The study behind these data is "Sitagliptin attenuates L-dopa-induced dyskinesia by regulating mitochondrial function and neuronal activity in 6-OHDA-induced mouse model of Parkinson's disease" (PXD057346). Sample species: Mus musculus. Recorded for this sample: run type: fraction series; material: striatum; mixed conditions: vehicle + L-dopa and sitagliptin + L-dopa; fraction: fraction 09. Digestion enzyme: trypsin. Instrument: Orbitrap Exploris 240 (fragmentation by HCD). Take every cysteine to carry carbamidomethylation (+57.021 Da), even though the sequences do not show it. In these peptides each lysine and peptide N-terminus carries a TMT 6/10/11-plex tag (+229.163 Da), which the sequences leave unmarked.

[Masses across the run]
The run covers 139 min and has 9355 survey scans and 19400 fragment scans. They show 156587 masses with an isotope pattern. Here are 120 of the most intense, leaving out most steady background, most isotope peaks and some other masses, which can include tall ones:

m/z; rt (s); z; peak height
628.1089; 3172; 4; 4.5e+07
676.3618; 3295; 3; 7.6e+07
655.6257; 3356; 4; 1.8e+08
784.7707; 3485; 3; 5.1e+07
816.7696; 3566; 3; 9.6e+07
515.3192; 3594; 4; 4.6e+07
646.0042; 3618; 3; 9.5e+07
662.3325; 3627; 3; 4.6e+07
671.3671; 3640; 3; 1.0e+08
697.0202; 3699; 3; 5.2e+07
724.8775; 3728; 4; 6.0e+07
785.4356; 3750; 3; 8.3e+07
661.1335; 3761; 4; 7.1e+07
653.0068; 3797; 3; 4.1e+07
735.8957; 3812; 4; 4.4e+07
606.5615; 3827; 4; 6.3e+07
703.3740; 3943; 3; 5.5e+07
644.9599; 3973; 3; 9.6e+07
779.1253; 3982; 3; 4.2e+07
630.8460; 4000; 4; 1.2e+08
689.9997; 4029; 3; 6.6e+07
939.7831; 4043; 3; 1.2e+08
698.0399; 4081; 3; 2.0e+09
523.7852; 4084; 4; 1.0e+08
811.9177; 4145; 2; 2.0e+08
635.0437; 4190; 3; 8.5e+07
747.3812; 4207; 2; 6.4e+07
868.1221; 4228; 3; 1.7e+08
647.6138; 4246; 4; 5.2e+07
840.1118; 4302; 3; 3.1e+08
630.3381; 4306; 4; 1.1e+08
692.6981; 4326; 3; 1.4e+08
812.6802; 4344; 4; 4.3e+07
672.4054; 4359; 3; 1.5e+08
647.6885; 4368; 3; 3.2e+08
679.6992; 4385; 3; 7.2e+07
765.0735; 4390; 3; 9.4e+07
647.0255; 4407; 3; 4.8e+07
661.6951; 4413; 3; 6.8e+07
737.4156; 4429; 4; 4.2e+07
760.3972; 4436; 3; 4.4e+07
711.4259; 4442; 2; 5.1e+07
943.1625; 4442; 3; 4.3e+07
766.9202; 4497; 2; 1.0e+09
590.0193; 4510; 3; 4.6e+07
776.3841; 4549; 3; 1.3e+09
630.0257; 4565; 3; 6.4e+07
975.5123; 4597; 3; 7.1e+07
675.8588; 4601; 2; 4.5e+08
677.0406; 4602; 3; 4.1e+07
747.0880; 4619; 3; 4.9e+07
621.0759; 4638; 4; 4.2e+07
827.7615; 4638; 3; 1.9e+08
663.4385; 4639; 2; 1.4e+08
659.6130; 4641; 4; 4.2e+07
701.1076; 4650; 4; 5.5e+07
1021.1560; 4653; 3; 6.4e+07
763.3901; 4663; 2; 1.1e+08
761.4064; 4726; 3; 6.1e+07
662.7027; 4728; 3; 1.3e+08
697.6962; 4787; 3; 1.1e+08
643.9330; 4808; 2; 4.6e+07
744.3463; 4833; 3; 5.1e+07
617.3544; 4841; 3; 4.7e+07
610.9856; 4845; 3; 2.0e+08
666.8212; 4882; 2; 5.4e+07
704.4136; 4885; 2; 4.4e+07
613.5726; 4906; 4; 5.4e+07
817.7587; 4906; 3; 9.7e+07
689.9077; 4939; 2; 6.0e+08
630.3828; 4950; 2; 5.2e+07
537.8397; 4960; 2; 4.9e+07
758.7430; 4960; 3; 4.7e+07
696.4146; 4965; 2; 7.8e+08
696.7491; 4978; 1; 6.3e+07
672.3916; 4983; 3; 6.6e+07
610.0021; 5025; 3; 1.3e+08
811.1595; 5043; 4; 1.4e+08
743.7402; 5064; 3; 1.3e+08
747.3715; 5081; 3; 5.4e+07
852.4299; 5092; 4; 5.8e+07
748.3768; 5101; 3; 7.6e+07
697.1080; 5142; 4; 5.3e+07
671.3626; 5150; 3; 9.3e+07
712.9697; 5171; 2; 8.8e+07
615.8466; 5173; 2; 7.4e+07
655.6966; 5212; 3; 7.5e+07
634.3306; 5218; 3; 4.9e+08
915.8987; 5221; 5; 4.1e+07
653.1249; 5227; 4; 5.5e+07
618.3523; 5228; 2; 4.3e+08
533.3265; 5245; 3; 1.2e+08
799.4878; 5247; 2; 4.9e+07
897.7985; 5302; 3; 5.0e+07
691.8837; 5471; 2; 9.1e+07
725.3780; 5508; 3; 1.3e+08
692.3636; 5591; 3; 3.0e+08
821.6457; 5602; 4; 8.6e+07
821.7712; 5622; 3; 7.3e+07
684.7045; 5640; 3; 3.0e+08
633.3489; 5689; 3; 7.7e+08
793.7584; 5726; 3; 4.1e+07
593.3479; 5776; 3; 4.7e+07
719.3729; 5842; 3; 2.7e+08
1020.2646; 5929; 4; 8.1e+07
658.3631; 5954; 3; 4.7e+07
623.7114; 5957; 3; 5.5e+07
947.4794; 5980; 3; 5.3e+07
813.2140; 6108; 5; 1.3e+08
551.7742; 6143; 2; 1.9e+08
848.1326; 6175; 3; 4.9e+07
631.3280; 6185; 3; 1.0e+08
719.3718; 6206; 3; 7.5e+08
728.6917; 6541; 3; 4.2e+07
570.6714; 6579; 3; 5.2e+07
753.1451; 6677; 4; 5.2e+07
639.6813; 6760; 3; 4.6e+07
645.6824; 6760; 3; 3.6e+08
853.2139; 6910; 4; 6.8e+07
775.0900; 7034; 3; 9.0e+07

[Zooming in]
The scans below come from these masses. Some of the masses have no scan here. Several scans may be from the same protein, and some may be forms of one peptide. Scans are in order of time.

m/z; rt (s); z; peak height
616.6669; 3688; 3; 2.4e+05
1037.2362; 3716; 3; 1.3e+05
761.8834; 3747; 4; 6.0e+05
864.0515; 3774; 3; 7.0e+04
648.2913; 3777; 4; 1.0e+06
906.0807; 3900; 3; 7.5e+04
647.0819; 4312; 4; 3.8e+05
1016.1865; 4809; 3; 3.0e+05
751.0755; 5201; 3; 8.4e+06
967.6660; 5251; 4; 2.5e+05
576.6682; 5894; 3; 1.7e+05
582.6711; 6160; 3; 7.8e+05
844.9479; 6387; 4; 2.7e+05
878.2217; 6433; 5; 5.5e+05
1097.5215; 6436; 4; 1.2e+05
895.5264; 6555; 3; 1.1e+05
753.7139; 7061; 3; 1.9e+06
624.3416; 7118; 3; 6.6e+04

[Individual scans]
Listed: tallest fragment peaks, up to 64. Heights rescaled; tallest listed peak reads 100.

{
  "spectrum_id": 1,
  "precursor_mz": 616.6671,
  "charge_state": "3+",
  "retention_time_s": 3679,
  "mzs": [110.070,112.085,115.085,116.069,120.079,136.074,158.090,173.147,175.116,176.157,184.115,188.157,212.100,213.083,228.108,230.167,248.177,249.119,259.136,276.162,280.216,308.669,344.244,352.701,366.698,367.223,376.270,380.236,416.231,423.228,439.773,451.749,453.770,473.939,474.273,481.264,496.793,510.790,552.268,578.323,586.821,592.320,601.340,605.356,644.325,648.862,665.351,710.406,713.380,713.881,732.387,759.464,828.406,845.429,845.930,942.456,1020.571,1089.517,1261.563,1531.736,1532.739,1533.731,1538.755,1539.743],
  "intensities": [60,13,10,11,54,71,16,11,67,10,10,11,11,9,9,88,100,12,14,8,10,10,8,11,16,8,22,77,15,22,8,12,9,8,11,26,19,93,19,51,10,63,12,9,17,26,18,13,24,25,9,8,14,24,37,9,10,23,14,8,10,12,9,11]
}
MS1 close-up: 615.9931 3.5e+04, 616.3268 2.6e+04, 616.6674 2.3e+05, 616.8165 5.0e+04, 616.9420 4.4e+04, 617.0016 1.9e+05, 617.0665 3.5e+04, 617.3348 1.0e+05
Possible identities:
#1 KGN(deam)FNYIEFTR (prob. 98%)
Source protein: Myosin regulatory light chain 12B (Myl12b, Q3THE2)
Ions assigned: 112.085 -> immonium R-NH3 | 120.079 -> immonium F | 136.074 -> immonium Y | 158.090 -> y1-NH3+ | 175.116 -> y1+ | 230.167 -> tag ion | 249.119 -> int(FT) | 259.136 -> y2-NH3+ | 276.162 -> y2+ | 380.236 -> b3++ | 423.228 -> y3+ | 453.770 -> b4++ | 510.790 -> b5++ | 552.268 -> y4+ | 592.320 -> b6++ | 648.862 -> b7++ | 665.351 -> y5+ | 713.380 -> b8++ | 713.881 -> b8++ isotope | 759.464 -> b3+ | 828.406 -> y6+ | 942.456 -> y7+ | 1020.571 -> b5+ | 1089.517 -> y8+ | 1261.563 -> y10+

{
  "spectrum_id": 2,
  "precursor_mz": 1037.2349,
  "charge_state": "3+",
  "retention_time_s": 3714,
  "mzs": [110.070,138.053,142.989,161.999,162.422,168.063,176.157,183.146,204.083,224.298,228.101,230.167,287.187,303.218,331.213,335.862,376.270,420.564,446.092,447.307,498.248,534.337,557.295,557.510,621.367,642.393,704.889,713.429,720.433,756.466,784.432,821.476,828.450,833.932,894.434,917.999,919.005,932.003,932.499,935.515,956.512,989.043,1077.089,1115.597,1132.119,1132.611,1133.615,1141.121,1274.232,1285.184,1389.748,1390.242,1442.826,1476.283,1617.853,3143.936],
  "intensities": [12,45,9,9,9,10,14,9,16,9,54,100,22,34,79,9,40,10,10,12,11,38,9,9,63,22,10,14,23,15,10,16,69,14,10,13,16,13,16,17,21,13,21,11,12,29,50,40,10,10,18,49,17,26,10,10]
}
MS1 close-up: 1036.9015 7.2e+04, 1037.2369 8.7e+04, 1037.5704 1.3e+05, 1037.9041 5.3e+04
Possible identities:
#1 TPLTADQPPTRSTAPVLPTNTVSSAK selected as M+1 (prob. 99%)
Source protein: Myocardin-related transcription factor B (Mrtfb, P59759)
Ions assigned: 230.167 -> tag ion | 303.218 -> a1+ | 331.213 -> b1+ | 376.270 -> y1+ | 447.307 -> y2+ | 498.248 -> int(PLTAD) | 534.337 -> y3+ | 621.367 -> y4+ | 642.393 -> b4+ | 713.429 -> b5+ | 720.433 -> y5+ | 821.476 -> y6+ | 828.450 -> b6+ | 833.932 -> b14++ | 932.003 -> b16++ | 932.499 -> b16++ isotope | 935.515 -> y7+ | 956.512 -> b7+ | 1077.089 -> y19++ | 1132.119 -> y20-H2O++ | 1132.611 -> b9-H2O+ | 1133.615 -> y9+ | 1141.121 -> y20++ | 1389.748 -> y25++ | 1390.242 -> y25++ isotope | 1442.826 -> y12+

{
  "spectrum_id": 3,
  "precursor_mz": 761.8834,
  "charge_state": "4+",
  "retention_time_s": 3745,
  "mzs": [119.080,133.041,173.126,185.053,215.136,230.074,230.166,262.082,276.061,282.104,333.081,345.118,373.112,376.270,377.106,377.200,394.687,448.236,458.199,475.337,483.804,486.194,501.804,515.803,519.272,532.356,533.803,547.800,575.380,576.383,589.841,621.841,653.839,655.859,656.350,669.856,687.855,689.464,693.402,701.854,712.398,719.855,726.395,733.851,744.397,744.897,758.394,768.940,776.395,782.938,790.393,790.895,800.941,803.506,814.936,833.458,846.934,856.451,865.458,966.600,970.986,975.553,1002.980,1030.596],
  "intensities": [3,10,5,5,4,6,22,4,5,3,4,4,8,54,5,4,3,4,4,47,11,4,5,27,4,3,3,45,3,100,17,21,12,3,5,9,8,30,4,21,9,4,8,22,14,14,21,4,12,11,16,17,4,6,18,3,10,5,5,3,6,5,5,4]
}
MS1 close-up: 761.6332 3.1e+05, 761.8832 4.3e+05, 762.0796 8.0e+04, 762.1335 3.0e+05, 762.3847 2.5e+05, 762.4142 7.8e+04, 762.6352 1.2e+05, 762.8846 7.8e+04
Possible identities: no peptide assigned

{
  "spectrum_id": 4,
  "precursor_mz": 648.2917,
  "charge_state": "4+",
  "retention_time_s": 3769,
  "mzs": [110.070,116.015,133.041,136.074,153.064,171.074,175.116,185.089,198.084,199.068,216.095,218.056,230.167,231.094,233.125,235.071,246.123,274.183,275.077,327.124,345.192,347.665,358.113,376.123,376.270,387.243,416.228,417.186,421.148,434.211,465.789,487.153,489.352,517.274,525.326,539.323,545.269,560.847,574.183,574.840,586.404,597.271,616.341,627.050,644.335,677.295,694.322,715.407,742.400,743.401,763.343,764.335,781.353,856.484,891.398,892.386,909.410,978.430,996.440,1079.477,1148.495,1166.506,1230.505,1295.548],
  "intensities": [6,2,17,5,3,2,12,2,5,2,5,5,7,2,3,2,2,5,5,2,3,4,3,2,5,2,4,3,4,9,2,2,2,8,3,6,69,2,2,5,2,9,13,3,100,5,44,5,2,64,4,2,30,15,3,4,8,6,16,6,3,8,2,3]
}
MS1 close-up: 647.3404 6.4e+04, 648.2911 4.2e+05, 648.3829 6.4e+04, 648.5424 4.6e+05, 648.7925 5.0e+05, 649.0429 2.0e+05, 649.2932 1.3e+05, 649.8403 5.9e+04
Possible identities:
#1 DAEVVLCGGTESM(ox)SQSPYCVR (prob. 99%)
Source protein: 3-ketoacyl-CoA thiolase, mitochondrial (Acaa2, Q8BWT1)
Ions assigned: 133.041 -> immonium C(cam) | 136.074 -> immonium Y | 175.116 -> y1+ | 185.089 -> int(SP) | 198.084 -> int(SQ-H2O) | 216.095 -> int(SQ) | 218.056 -> int(CG) | 230.167 -> tag ion | 231.094 -> int(TE) | 235.071 -> int(SM(ox)) | 274.183 -> y2+ | 275.077 -> int(CGG) | 345.192 -> b1+ | 347.665 -> y5++ | 376.123 -> int(CGGT) | 416.228 -> b2+ | 417.186 -> y3-NH3+ | 421.148 -> int(PYC) | 434.211 -> y3+ | 517.274 -> a3+ | 545.269 -> b3+ | 597.271 -> y4+ | 616.341 -> a4+ | 644.335 -> b4+ | 677.295 -> y5-NH3+ | 694.322 -> y5+ | 715.407 -> a5+ | 743.401 -> b5+ | 763.343 -> y6-H2O+ | 781.353 -> y6+ | 856.484 -> b6+ | 891.398 -> y7-H2O+ | 892.386 -> y7-NH3+ | 909.410 -> y7+ | 978.430 -> y8-H2O+ | 996.440 -> y8+ | 1079.477 -> y9-CH4SO+ | 1166.506 -> y10-CH4SO+ | 1230.505 -> y10+ | 1295.548 -> y11-CH4SO+

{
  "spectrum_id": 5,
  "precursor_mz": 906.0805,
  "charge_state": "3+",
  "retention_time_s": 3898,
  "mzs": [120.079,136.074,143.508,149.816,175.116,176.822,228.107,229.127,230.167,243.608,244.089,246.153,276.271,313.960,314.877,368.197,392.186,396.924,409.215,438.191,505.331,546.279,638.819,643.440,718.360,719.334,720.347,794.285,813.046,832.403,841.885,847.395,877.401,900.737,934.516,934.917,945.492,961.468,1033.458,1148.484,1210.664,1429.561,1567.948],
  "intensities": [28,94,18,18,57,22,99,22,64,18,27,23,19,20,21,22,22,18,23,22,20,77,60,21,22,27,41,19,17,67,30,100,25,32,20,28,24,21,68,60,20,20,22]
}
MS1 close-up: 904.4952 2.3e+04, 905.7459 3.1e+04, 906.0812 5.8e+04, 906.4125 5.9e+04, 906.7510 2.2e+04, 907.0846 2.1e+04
Possible identities:
#1 AYRDNLEANYQN(deam)ADQYFYAR selected as M+1 (prob. 90%)
Source protein: Serum amyloid A-4 protein (Saa4, P31532)
Ions assigned: 120.079 -> immonium F | 136.074 -> immonium Y | 175.116 -> y1+ | 229.127 -> y2-NH3+ | 230.167 -> tag ion | 244.089 -> int(QN(deam)) | 246.153 -> y2+ | 368.197 -> b4++ | 392.186 -> y3-NH3+ | 409.215 -> y3+ | 546.279 -> b7++ | 638.819 -> b9++ | 718.360 -> b4-NH3+ | 719.334 -> y5+ | 720.347 -> b10++ | 832.403 -> b5-NH3+ | 841.885 -> b12++ | 847.395 -> y6+ | 877.401 -> b13++ | 934.917 -> b14++ | 945.492 -> b6-NH3+ | 1033.458 -> y8+ | 1148.484 -> y9+

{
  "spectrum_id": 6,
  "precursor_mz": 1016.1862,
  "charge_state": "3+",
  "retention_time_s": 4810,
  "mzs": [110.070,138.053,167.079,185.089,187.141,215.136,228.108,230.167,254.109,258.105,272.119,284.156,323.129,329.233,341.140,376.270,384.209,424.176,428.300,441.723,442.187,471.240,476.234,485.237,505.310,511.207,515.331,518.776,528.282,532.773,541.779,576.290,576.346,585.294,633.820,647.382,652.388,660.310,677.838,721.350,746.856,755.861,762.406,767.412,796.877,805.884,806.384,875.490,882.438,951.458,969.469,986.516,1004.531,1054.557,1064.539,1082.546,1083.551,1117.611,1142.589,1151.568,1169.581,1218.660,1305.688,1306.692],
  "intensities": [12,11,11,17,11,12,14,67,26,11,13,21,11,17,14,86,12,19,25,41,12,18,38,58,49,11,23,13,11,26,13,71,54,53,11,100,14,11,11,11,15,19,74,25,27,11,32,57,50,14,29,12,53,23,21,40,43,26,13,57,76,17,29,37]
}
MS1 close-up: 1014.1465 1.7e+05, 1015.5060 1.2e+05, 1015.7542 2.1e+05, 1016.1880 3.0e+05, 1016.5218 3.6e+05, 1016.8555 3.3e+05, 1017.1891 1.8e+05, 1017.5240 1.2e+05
Possible identities:
#1 VVSHDDSLSPSSSTLSTLELDAAEK (prob. 99%)
Source protein: Myocardin-related transcription factor B (Mrtfb, P59759)
Ions assigned: 110.070 -> immonium H | 167.079 -> int(SP-H2O) | 185.089 -> int(SP) | 187.141 -> int(TL-CO) | 215.136 -> int(TL) | 230.167 -> tag ion | 254.109 -> int(SPS-H2O) | 258.105 -> int(DAA) | 272.119 -> int(SPS) | 329.233 -> b1+ | 376.270 -> y1+ | 384.209 -> b5++ | 428.300 -> b2+ | 441.723 -> b6++ | 471.240 -> int(LELD) | 476.234 -> b7-H2O++ | 485.237 -> b7++ | 505.310 -> y2+ | 515.331 -> b3+ | 532.773 -> b8-H2O++ | 541.779 -> b8++ | 576.290 -> b9-H2O++ | 576.346 -> y3+ | 585.294 -> b9++ | 633.820 -> b10++ | 647.382 -> y4+ | 652.388 -> b4+ | 762.406 -> y5+ | 767.412 -> b5+ | 805.884 -> b14-H2O++ | 875.490 -> y6+ | 882.438 -> b6+ | 951.458 -> b7-H2O+ | 969.469 -> b7+ | 986.516 -> y7-H2O+ | 1004.531 -> y7+ | 1054.557 -> a8+ | 1064.539 -> b8-H2O+ | 1082.546 -> b8+ | 1083.551 -> b8+ isotope | 1117.611 -> y8+ | 1151.568 -> b9-H2O+ | 1169.581 -> b9+ | 1218.660 -> y9+ | 1305.688 -> y10+ | 1306.692 -> y10+ isotope

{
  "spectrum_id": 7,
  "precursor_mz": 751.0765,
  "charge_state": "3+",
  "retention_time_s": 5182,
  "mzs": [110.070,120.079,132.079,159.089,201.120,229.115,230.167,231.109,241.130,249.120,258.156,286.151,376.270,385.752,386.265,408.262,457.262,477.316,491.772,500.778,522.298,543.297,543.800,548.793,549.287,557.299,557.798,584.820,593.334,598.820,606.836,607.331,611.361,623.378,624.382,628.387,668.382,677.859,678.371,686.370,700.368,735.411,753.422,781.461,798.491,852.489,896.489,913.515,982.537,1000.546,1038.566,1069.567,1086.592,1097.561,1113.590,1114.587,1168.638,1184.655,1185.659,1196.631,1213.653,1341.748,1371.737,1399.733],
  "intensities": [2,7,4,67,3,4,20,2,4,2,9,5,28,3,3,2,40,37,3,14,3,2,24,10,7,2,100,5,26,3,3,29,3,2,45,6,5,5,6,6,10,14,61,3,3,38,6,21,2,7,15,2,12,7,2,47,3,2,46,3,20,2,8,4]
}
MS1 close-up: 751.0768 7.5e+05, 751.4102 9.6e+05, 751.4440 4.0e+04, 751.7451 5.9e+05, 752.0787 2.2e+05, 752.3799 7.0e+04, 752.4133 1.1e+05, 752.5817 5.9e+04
Possible identities:
#1 RIEGLDSNVWVEFTK (prob. 99%)
Source protein: Kynurenine--oxoglutarate transaminase 3 (Kyat3, Q71RI9)
Ions assigned: 120.079 -> immonium F | 159.089 -> immonium W | 201.120 -> int(LD-CO) | 229.115 -> int(LD) | 230.167 -> tag ion | 231.109 -> int(FT-H2O) | 249.120 -> int(FT) | 258.156 -> int(VW-CO) | 286.151 -> int(VW) | 376.270 -> y1+ | 386.265 -> b1+ | 457.262 -> b6++ | 477.316 -> y2+ | 491.772 -> b7-H2O++ | 500.778 -> b7++ | 548.793 -> b8-H2O++ | 549.287 -> b8-NH3++ | 557.798 -> b8++ | 598.820 -> b9-NH3++ | 607.331 -> b9++ | 611.361 -> b3-NH3+ | 624.382 -> y3+ | 628.387 -> b3+ | 668.382 -> b4-NH3+ | 700.368 -> b10++ | 735.411 -> y4-H2O+ | 753.422 -> y4+ | 781.461 -> b5-NH3+ | 798.491 -> b5+ | 852.489 -> y5+ | 896.489 -> b6-NH3+ | 913.515 -> b6+ | 982.537 -> b7-H2O+ | 1000.546 -> b7+ | 1038.566 -> y6+ | 1086.592 -> a8+ | 1097.561 -> b8-NH3+ | 1114.587 -> b8+ | 1185.659 -> a9+ | 1196.631 -> b9-NH3+ | 1213.653 -> b9+ | 1371.737 -> a10+ | 1399.733 -> b10+

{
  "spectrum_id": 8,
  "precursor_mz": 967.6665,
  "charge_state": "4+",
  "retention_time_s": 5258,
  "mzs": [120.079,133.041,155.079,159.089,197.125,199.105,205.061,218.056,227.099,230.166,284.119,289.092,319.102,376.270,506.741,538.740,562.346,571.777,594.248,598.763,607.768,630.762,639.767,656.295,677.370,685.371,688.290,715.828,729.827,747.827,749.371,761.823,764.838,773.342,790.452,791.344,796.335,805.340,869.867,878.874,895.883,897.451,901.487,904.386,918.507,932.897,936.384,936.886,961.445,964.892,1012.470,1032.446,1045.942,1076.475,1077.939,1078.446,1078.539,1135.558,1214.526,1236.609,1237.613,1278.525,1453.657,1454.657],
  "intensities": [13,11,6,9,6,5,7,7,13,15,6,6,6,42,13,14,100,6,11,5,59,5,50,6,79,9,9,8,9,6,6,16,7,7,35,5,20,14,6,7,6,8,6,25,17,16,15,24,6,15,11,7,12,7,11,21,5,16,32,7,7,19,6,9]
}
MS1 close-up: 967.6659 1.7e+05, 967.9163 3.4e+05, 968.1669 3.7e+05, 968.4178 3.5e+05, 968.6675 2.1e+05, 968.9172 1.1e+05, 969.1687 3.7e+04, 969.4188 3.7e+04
Possible identities:
#1 M(ox)RSEPDDSDPFSFDGPEIM(ox)GCTGCQIDWK (prob. 99%)
Source protein: Nucleosome assembly protein 1-like 1 (Nap1l1, P28656)
Ions assigned: 120.079 -> immonium F | 133.041 -> immonium C(cam) | 155.079 -> int(GP) | 159.089 -> immonium W | 199.105 -> int(EP-CO) | 205.061 -> int(M(ox)G) | 218.056 -> int(GC) | 227.099 -> int(EP) | 230.166 -> tag ion | 284.119 -> int(GPE) | 289.092 -> int(CQ) | 319.102 -> int(GCT) | 376.270 -> y1+ | 538.740 -> b7++ | 562.346 -> y2+ | 594.248 -> int(PFSFD) | 630.762 -> b9-H2O++ | 639.767 -> b9++ | 677.370 -> y3+ | 685.371 -> b4-CH4SO+ | 688.290 -> b10++ | 749.371 -> b4+ | 761.823 -> b11++ | 790.452 -> y4+ | 796.335 -> b12-H2O++ | 805.340 -> b12++ | 869.867 -> b13-H2O++ | 878.874 -> b13++ | 897.451 -> b6-CH4SO+ | 901.487 -> y5-NH3+ | 918.507 -> y5+ | 936.384 -> b14++ | 936.886 -> b14++ isotope | 961.445 -> b6+ | 964.892 -> b15++ | 1012.470 -> b7-CH4SO+ | 1076.475 -> b7+ | 1077.939 -> b17++ | 1078.446 -> b17++ isotope | 1078.539 -> y6+ | 1135.558 -> y7+ | 1214.526 -> b9-CH4SO+ | 1236.609 -> y8+ | 1237.613 -> y8+ isotope | 1278.525 -> b9+ | 1453.657 -> y10+ | 1454.657 -> y10+ isotope

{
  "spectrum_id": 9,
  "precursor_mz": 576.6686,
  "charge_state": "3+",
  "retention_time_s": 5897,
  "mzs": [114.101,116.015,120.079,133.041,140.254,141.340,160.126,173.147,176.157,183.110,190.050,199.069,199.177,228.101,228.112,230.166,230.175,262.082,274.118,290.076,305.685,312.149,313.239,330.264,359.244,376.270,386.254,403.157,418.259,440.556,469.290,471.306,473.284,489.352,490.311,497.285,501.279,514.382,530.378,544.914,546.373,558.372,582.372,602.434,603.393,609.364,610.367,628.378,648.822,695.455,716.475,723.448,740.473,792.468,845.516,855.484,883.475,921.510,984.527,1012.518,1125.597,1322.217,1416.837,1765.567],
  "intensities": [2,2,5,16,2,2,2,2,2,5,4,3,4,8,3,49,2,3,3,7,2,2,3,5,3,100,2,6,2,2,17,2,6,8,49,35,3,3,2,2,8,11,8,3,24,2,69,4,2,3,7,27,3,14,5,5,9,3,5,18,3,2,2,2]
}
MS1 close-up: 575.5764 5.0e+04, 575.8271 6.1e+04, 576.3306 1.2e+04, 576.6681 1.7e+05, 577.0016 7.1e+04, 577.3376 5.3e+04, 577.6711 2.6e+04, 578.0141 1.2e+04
Possible identities:
#1 D(-h2o)GIILCELINK (prob. 85%)
Source protein: Calponin-3 (Cnn3, Q9DAW9)
Ions assigned: 133.041 -> immonium C(cam) | 230.166 -> tag ion | 262.082 -> int(CE-CO) | 274.118 -> int(LC) | 290.076 -> int(CE) | 359.244 -> y1-NH3+ | 376.270 -> y1+ | 403.157 -> int(LCE) | 469.290 -> a3+ | 473.284 -> y2-NH3+ | 490.311 -> y2+ | 497.285 -> b3+ | 582.372 -> a4+ | 603.393 -> y3+ | 610.367 -> b4+ | 695.455 -> a5+ | 716.475 -> y4+ | 723.448 -> b5+ | 845.516 -> y5+ | 855.484 -> a6+ | 883.475 -> b6+ | 984.527 -> a7+ | 1012.518 -> b7+ | 1125.597 -> b8+

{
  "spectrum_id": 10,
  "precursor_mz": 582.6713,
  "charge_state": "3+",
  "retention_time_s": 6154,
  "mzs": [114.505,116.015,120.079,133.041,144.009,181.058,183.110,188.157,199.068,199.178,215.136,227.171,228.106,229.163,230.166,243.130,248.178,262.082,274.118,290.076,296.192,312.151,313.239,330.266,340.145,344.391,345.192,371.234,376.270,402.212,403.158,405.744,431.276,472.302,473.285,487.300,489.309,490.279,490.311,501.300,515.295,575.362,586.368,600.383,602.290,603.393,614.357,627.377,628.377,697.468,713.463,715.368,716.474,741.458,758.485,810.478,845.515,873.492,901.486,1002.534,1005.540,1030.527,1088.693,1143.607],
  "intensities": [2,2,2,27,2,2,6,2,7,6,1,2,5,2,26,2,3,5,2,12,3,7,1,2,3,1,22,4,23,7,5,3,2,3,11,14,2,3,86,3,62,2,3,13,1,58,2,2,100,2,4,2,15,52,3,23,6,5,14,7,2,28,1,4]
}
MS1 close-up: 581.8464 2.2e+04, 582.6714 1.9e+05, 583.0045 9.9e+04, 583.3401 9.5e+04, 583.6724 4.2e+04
Compared with scan 9, the neutral mass is about 18.01 Da heavier. Shared peaks include scan 9's y1+, y2+, y3+, y4+ and y5+. Moved by the same mass: that scan's b3+ to 515.295, b4+ to 628.377, b5+ to 741.458, b6+ to 901.486, b7+ to 1030.527.
Possible identities:
#1 DGIILCELINK (prob. 99%)
Source protein: Calponin-3 (Cnn3, Q9DAW9)
Ions assigned: 133.041 -> immonium C(cam) | 199.178 -> int(II-CO) | 215.136 -> int(EL-CO) | 227.171 -> int(II) | 230.166 -> tag ion | 243.130 -> int(EL) | 262.082 -> int(CE-CO) | 274.118 -> int(LC) | 290.076 -> int(CE) | 345.192 -> b1+ | 376.270 -> y1+ | 402.212 -> b2+ | 403.158 -> int(LCE) | 472.302 -> y2-H2O+ | 473.285 -> y2-NH3+ | 487.300 -> a3+ | 490.311 -> y2+ | 515.295 -> b3+ | 586.368 -> y3-NH3+ | 600.383 -> a4+ | 603.393 -> y3+ | 628.377 -> b4+ | 713.463 -> a5+ | 716.474 -> y4+ | 741.458 -> b5+ | 845.515 -> y5+ | 873.492 -> a6+ | 901.486 -> b6+ | 1002.534 -> a7+ | 1005.540 -> y6+ | 1030.527 -> b7+ | 1143.607 -> b8+

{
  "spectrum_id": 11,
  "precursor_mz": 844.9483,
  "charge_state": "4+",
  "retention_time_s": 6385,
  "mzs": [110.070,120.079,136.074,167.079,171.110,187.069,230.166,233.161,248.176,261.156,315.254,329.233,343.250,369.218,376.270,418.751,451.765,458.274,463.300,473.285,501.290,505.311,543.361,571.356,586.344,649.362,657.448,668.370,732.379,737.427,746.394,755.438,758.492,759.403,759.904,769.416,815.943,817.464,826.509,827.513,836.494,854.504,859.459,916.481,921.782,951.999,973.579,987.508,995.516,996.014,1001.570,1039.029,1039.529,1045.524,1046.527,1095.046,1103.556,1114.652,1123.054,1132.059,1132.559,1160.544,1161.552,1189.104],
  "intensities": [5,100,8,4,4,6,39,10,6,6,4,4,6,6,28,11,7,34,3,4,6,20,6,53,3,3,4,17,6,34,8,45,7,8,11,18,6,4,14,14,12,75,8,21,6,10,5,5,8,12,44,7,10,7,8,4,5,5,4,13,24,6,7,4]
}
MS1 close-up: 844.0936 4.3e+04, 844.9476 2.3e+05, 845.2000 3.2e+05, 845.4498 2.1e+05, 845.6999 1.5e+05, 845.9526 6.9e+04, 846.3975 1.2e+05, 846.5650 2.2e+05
Possible identities:
#1 IDIPSVFIGESSANSLKDEFTYEK (prob. 99%)
Source protein: E3 ubiquitin-protein ligase RNF13 (Rnf13, O54965)
Ions assigned: 120.079 -> immonium F | 136.074 -> immonium Y | 171.110 -> int(IG) | 187.069 -> int(GE) | 230.166 -> tag ion | 233.161 -> int(FI-CO) | 261.156 -> int(FI) | 315.254 -> a1+ | 343.250 -> b1+ | 376.270 -> y1+ | 458.274 -> b2+ | 473.285 -> int(KD) | 505.311 -> y2+ | 543.361 -> a3+ | 571.356 -> b3+ | 668.370 -> y3+ | 737.427 -> b5-H2O+ | 755.438 -> b5+ | 759.403 -> y8++ | 759.904 -> y8++ isotope | 769.416 -> y4+ | 815.943 -> y9++ | 826.509 -> a6+ | 827.513 -> a6+ isotope | 836.494 -> b6-H2O+ | 854.504 -> b6+ | 859.459 -> y10++ | 916.481 -> y5+ | 951.999 -> y12++ | 973.579 -> a7+ | 995.516 -> y13++ | 996.014 -> y13++ isotope | 1001.570 -> b7+ | 1039.029 -> y14++ | 1039.529 -> y14++ isotope | 1045.524 -> y6+ | 1046.527 -> y6+ isotope | 1095.046 -> y15-NH3++ | 1103.556 -> y15++ | 1114.652 -> b8+ | 1123.054 -> y16-H2O++ | 1132.059 -> y16++ | 1132.559 -> y16++ isotope | 1160.544 -> y7+ | 1161.552 -> y7+ isotope

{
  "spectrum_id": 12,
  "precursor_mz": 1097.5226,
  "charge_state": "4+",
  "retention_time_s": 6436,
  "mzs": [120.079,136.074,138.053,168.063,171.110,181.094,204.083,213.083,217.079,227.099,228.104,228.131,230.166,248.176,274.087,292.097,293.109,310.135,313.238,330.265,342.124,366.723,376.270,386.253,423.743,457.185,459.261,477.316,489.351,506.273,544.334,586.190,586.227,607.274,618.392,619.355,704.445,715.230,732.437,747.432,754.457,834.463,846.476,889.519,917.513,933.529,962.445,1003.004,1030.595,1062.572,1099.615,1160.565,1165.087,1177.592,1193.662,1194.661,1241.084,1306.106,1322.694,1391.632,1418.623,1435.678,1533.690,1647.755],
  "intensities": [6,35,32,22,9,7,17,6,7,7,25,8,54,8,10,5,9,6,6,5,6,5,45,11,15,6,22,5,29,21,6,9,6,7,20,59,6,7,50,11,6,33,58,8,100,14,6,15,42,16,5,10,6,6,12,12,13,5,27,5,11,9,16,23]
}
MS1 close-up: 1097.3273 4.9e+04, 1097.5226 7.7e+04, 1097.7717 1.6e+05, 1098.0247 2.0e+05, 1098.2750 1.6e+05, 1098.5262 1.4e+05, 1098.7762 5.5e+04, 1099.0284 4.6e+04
Possible identities:
#1 FEIINAIYEPTEEECEWKPDEEDEVSEELK (prob. 99%)
Source protein: Nucleosome assembly protein 1-like 1 (Nap1l1, P28656)
Ions assigned: 120.079 -> immonium F | 136.074 -> immonium Y | 213.083 -> int(PD) | 217.079 -> int(SE) | 227.099 -> int(EP) | 228.131 -> int(IN) | 230.166 -> tag ion | 293.109 -> int(YE) | 342.124 -> int(PDE) | 376.270 -> y1+ | 457.185 -> int(EPTE) | 489.351 -> y2+ | 506.273 -> b2+ | 544.334 -> int(WK) | 586.190 -> int(PDEED) | 586.227 -> int(PTEEE) | 618.392 -> y3+ | 619.355 -> b3+ | 704.445 -> a4+ | 715.230 -> int(PDEEDE) | 732.437 -> b4+ | 747.432 -> y4+ | 834.463 -> y5+ | 846.476 -> b5+ | 889.519 -> a6+ | 917.513 -> b6+ | 933.529 -> y6+ | 1003.004 -> y13++ | 1030.595 -> b7+ | 1062.572 -> y7+ | 1160.565 -> y15++ | 1177.592 -> y8+ | 1193.662 -> b8+ | 1194.661 -> b8+ isotope | 1322.694 -> b9+ | 1435.678 -> y10+ | 1647.755 -> y12+

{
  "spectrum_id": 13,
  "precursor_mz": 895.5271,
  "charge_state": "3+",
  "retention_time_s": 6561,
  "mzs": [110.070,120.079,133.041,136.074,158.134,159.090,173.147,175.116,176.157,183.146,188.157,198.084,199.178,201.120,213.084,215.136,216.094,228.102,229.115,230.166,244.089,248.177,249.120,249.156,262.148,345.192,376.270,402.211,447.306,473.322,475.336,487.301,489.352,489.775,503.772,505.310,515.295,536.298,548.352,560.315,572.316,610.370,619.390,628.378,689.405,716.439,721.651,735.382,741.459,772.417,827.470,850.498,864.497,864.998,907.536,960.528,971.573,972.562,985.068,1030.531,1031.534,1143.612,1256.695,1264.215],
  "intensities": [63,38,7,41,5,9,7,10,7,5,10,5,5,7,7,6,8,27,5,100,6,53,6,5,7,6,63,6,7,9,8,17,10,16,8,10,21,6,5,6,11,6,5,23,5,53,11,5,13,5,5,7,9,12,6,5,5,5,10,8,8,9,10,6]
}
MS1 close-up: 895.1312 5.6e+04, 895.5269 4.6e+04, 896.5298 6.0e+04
Relative to scan 10, this peptide measures about 938.57 Da heavier. Shared peaks include that scan's b1+, b2+, b3+, b4+, b5+, b7+, b8+ and y1+.
Possible identities:
#1 DGIILCELINKLQPGSVK (prob. 99%)
Source protein: Calponin-3 (Cnn3, Q9DAW9)
Ions assigned: 133.041 -> immonium C(cam) | 230.166 -> tag ion | 345.192 -> b1+ | 376.270 -> y1+ | 402.211 -> b2+ | 475.336 -> y2+ | 487.301 -> a3+ | 515.295 -> b3+ | 610.370 -> b4-H2O+ | 619.390 -> y4+ | 628.378 -> b4+ | 716.439 -> y5+ | 741.459 -> b5+ | 827.470 -> y6-NH3+ | 864.497 -> b11++ | 864.998 -> b11++ isotope | 972.562 -> y13++ | 985.068 -> b13++ | 1030.531 -> b7+ | 1031.534 -> b7+ isotope | 1143.612 -> b8+ | 1256.695 -> b9+

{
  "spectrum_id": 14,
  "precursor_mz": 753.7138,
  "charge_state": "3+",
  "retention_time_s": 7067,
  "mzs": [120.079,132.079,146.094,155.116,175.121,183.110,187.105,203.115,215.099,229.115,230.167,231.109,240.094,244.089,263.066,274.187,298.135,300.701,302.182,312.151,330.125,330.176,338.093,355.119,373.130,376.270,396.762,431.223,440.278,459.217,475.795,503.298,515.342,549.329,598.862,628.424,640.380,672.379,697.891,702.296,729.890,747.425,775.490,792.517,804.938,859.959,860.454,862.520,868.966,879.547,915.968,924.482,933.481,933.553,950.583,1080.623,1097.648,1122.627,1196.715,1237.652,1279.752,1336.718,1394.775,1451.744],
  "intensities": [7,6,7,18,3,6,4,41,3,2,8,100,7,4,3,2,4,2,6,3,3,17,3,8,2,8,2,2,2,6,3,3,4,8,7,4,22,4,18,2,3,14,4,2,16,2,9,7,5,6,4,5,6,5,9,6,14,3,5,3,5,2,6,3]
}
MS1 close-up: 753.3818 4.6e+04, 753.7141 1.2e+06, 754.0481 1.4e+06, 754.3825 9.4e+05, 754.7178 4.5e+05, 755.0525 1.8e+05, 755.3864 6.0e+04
Possible identities: none found

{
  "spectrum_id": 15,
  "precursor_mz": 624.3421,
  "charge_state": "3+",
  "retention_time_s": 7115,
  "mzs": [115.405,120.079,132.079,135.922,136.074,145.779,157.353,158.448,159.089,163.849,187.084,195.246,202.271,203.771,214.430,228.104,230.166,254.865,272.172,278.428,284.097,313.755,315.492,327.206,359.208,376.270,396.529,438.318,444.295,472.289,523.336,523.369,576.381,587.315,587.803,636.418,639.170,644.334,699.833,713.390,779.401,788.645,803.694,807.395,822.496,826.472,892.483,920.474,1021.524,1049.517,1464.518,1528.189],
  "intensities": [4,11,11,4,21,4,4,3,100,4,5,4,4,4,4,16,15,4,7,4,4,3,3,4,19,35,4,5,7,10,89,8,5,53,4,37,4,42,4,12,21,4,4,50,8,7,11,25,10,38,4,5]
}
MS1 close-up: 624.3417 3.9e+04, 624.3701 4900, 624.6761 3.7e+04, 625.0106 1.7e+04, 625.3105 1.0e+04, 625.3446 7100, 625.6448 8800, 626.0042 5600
Possible identities:
#1 ELN(deam)GYLEWIFK (prob. 99%)
Source protein: Voltage-dependent N-type calcium channel subunit alpha-1B (Cacna1b, O55017)
Ions assigned: 120.079 -> immonium F | 136.074 -> immonium Y | 159.089 -> immonium W | 230.166 -> tag ion | 359.208 -> b1+ | 376.270 -> y1+ | 444.295 -> a2+ | 472.289 -> b2+ | 523.336 -> y2+ | 587.315 -> b3+ | 636.418 -> y3+ | 644.334 -> b4+ | 779.401 -> a5+ | 807.395 -> b5+ | 822.496 -> y4+ | 892.483 -> a6+ | 920.474 -> b6+ | 1021.524 -> a7+ | 1049.517 -> b7+

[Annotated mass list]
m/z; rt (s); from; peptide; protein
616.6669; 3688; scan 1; KGN(deam)FNYIEFTR; Myl12b
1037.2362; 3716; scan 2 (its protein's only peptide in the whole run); TPLTADQPPTRSTAPVLPTNTVSSAK selected as M+1; Mrtfb (rests on one peptide)
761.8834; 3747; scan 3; no label; -
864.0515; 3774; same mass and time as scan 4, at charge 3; DAEVVLCGGTESM(ox)SQSPYCVR; Acaa2
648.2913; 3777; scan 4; DAEVVLCGGTESM(ox)SQSPYCVR; Acaa2
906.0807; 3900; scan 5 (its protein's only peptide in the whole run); AYRDNLEANYQN(deam)ADQYFYAR selected as M+1; Saa4 (rests on one peptide)
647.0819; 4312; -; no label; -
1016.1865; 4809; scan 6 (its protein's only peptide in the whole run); VVSHDDSLSPSSSTLSTLELDAAEK; Mrtfb (rests on one peptide)
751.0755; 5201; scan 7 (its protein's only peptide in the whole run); RIEGLDSNVWVEFTK; Kyat3 (rests on one peptide)
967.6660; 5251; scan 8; M(ox)RSEPDDSDPFSFDGPEIM(ox)GCTGCQIDWK; Nap1l1
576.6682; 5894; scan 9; D(-h2o)GIILCELINK; Cnn3
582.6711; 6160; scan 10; DGIILCELINK; Cnn3
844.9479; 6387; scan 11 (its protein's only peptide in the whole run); IDIPSVFIGESSANSLKDEFTYEK; Rnf13 (rests on one peptide)
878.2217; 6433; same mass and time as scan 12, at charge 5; FEIINAIYEPTEEECEWKPDEEDEVSEELK; Nap1l1
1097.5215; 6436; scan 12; FEIINAIYEPTEEECEWKPDEEDEVSEELK; Nap1l1
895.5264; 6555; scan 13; DGIILCELINKLQPGSVK; Cnn3
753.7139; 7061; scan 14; no label; -
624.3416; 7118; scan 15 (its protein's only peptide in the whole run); ELN(deam)GYLEWIFK; Cacna1b (rests on one peptide)

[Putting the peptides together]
- Scans 2 and 6: 2 peptides of Myocardin-related transcription factor B (Mrtfb, P59759). These scans cover residues 234-259 and 529-553 of its 1080 residues.
- Scans 8 and 12: 2 peptides of Nucleosome assembly protein 1-like 1 (Nap1l1, P28656). These scans cover residues 118-147 and 235-263 of its 391 residues.
- Scans 9, 10 and 13: 2 peptides of Calponin-3 (Cnn3, Q9DAW9). These scans cover residues 54-71 of its 330 residues.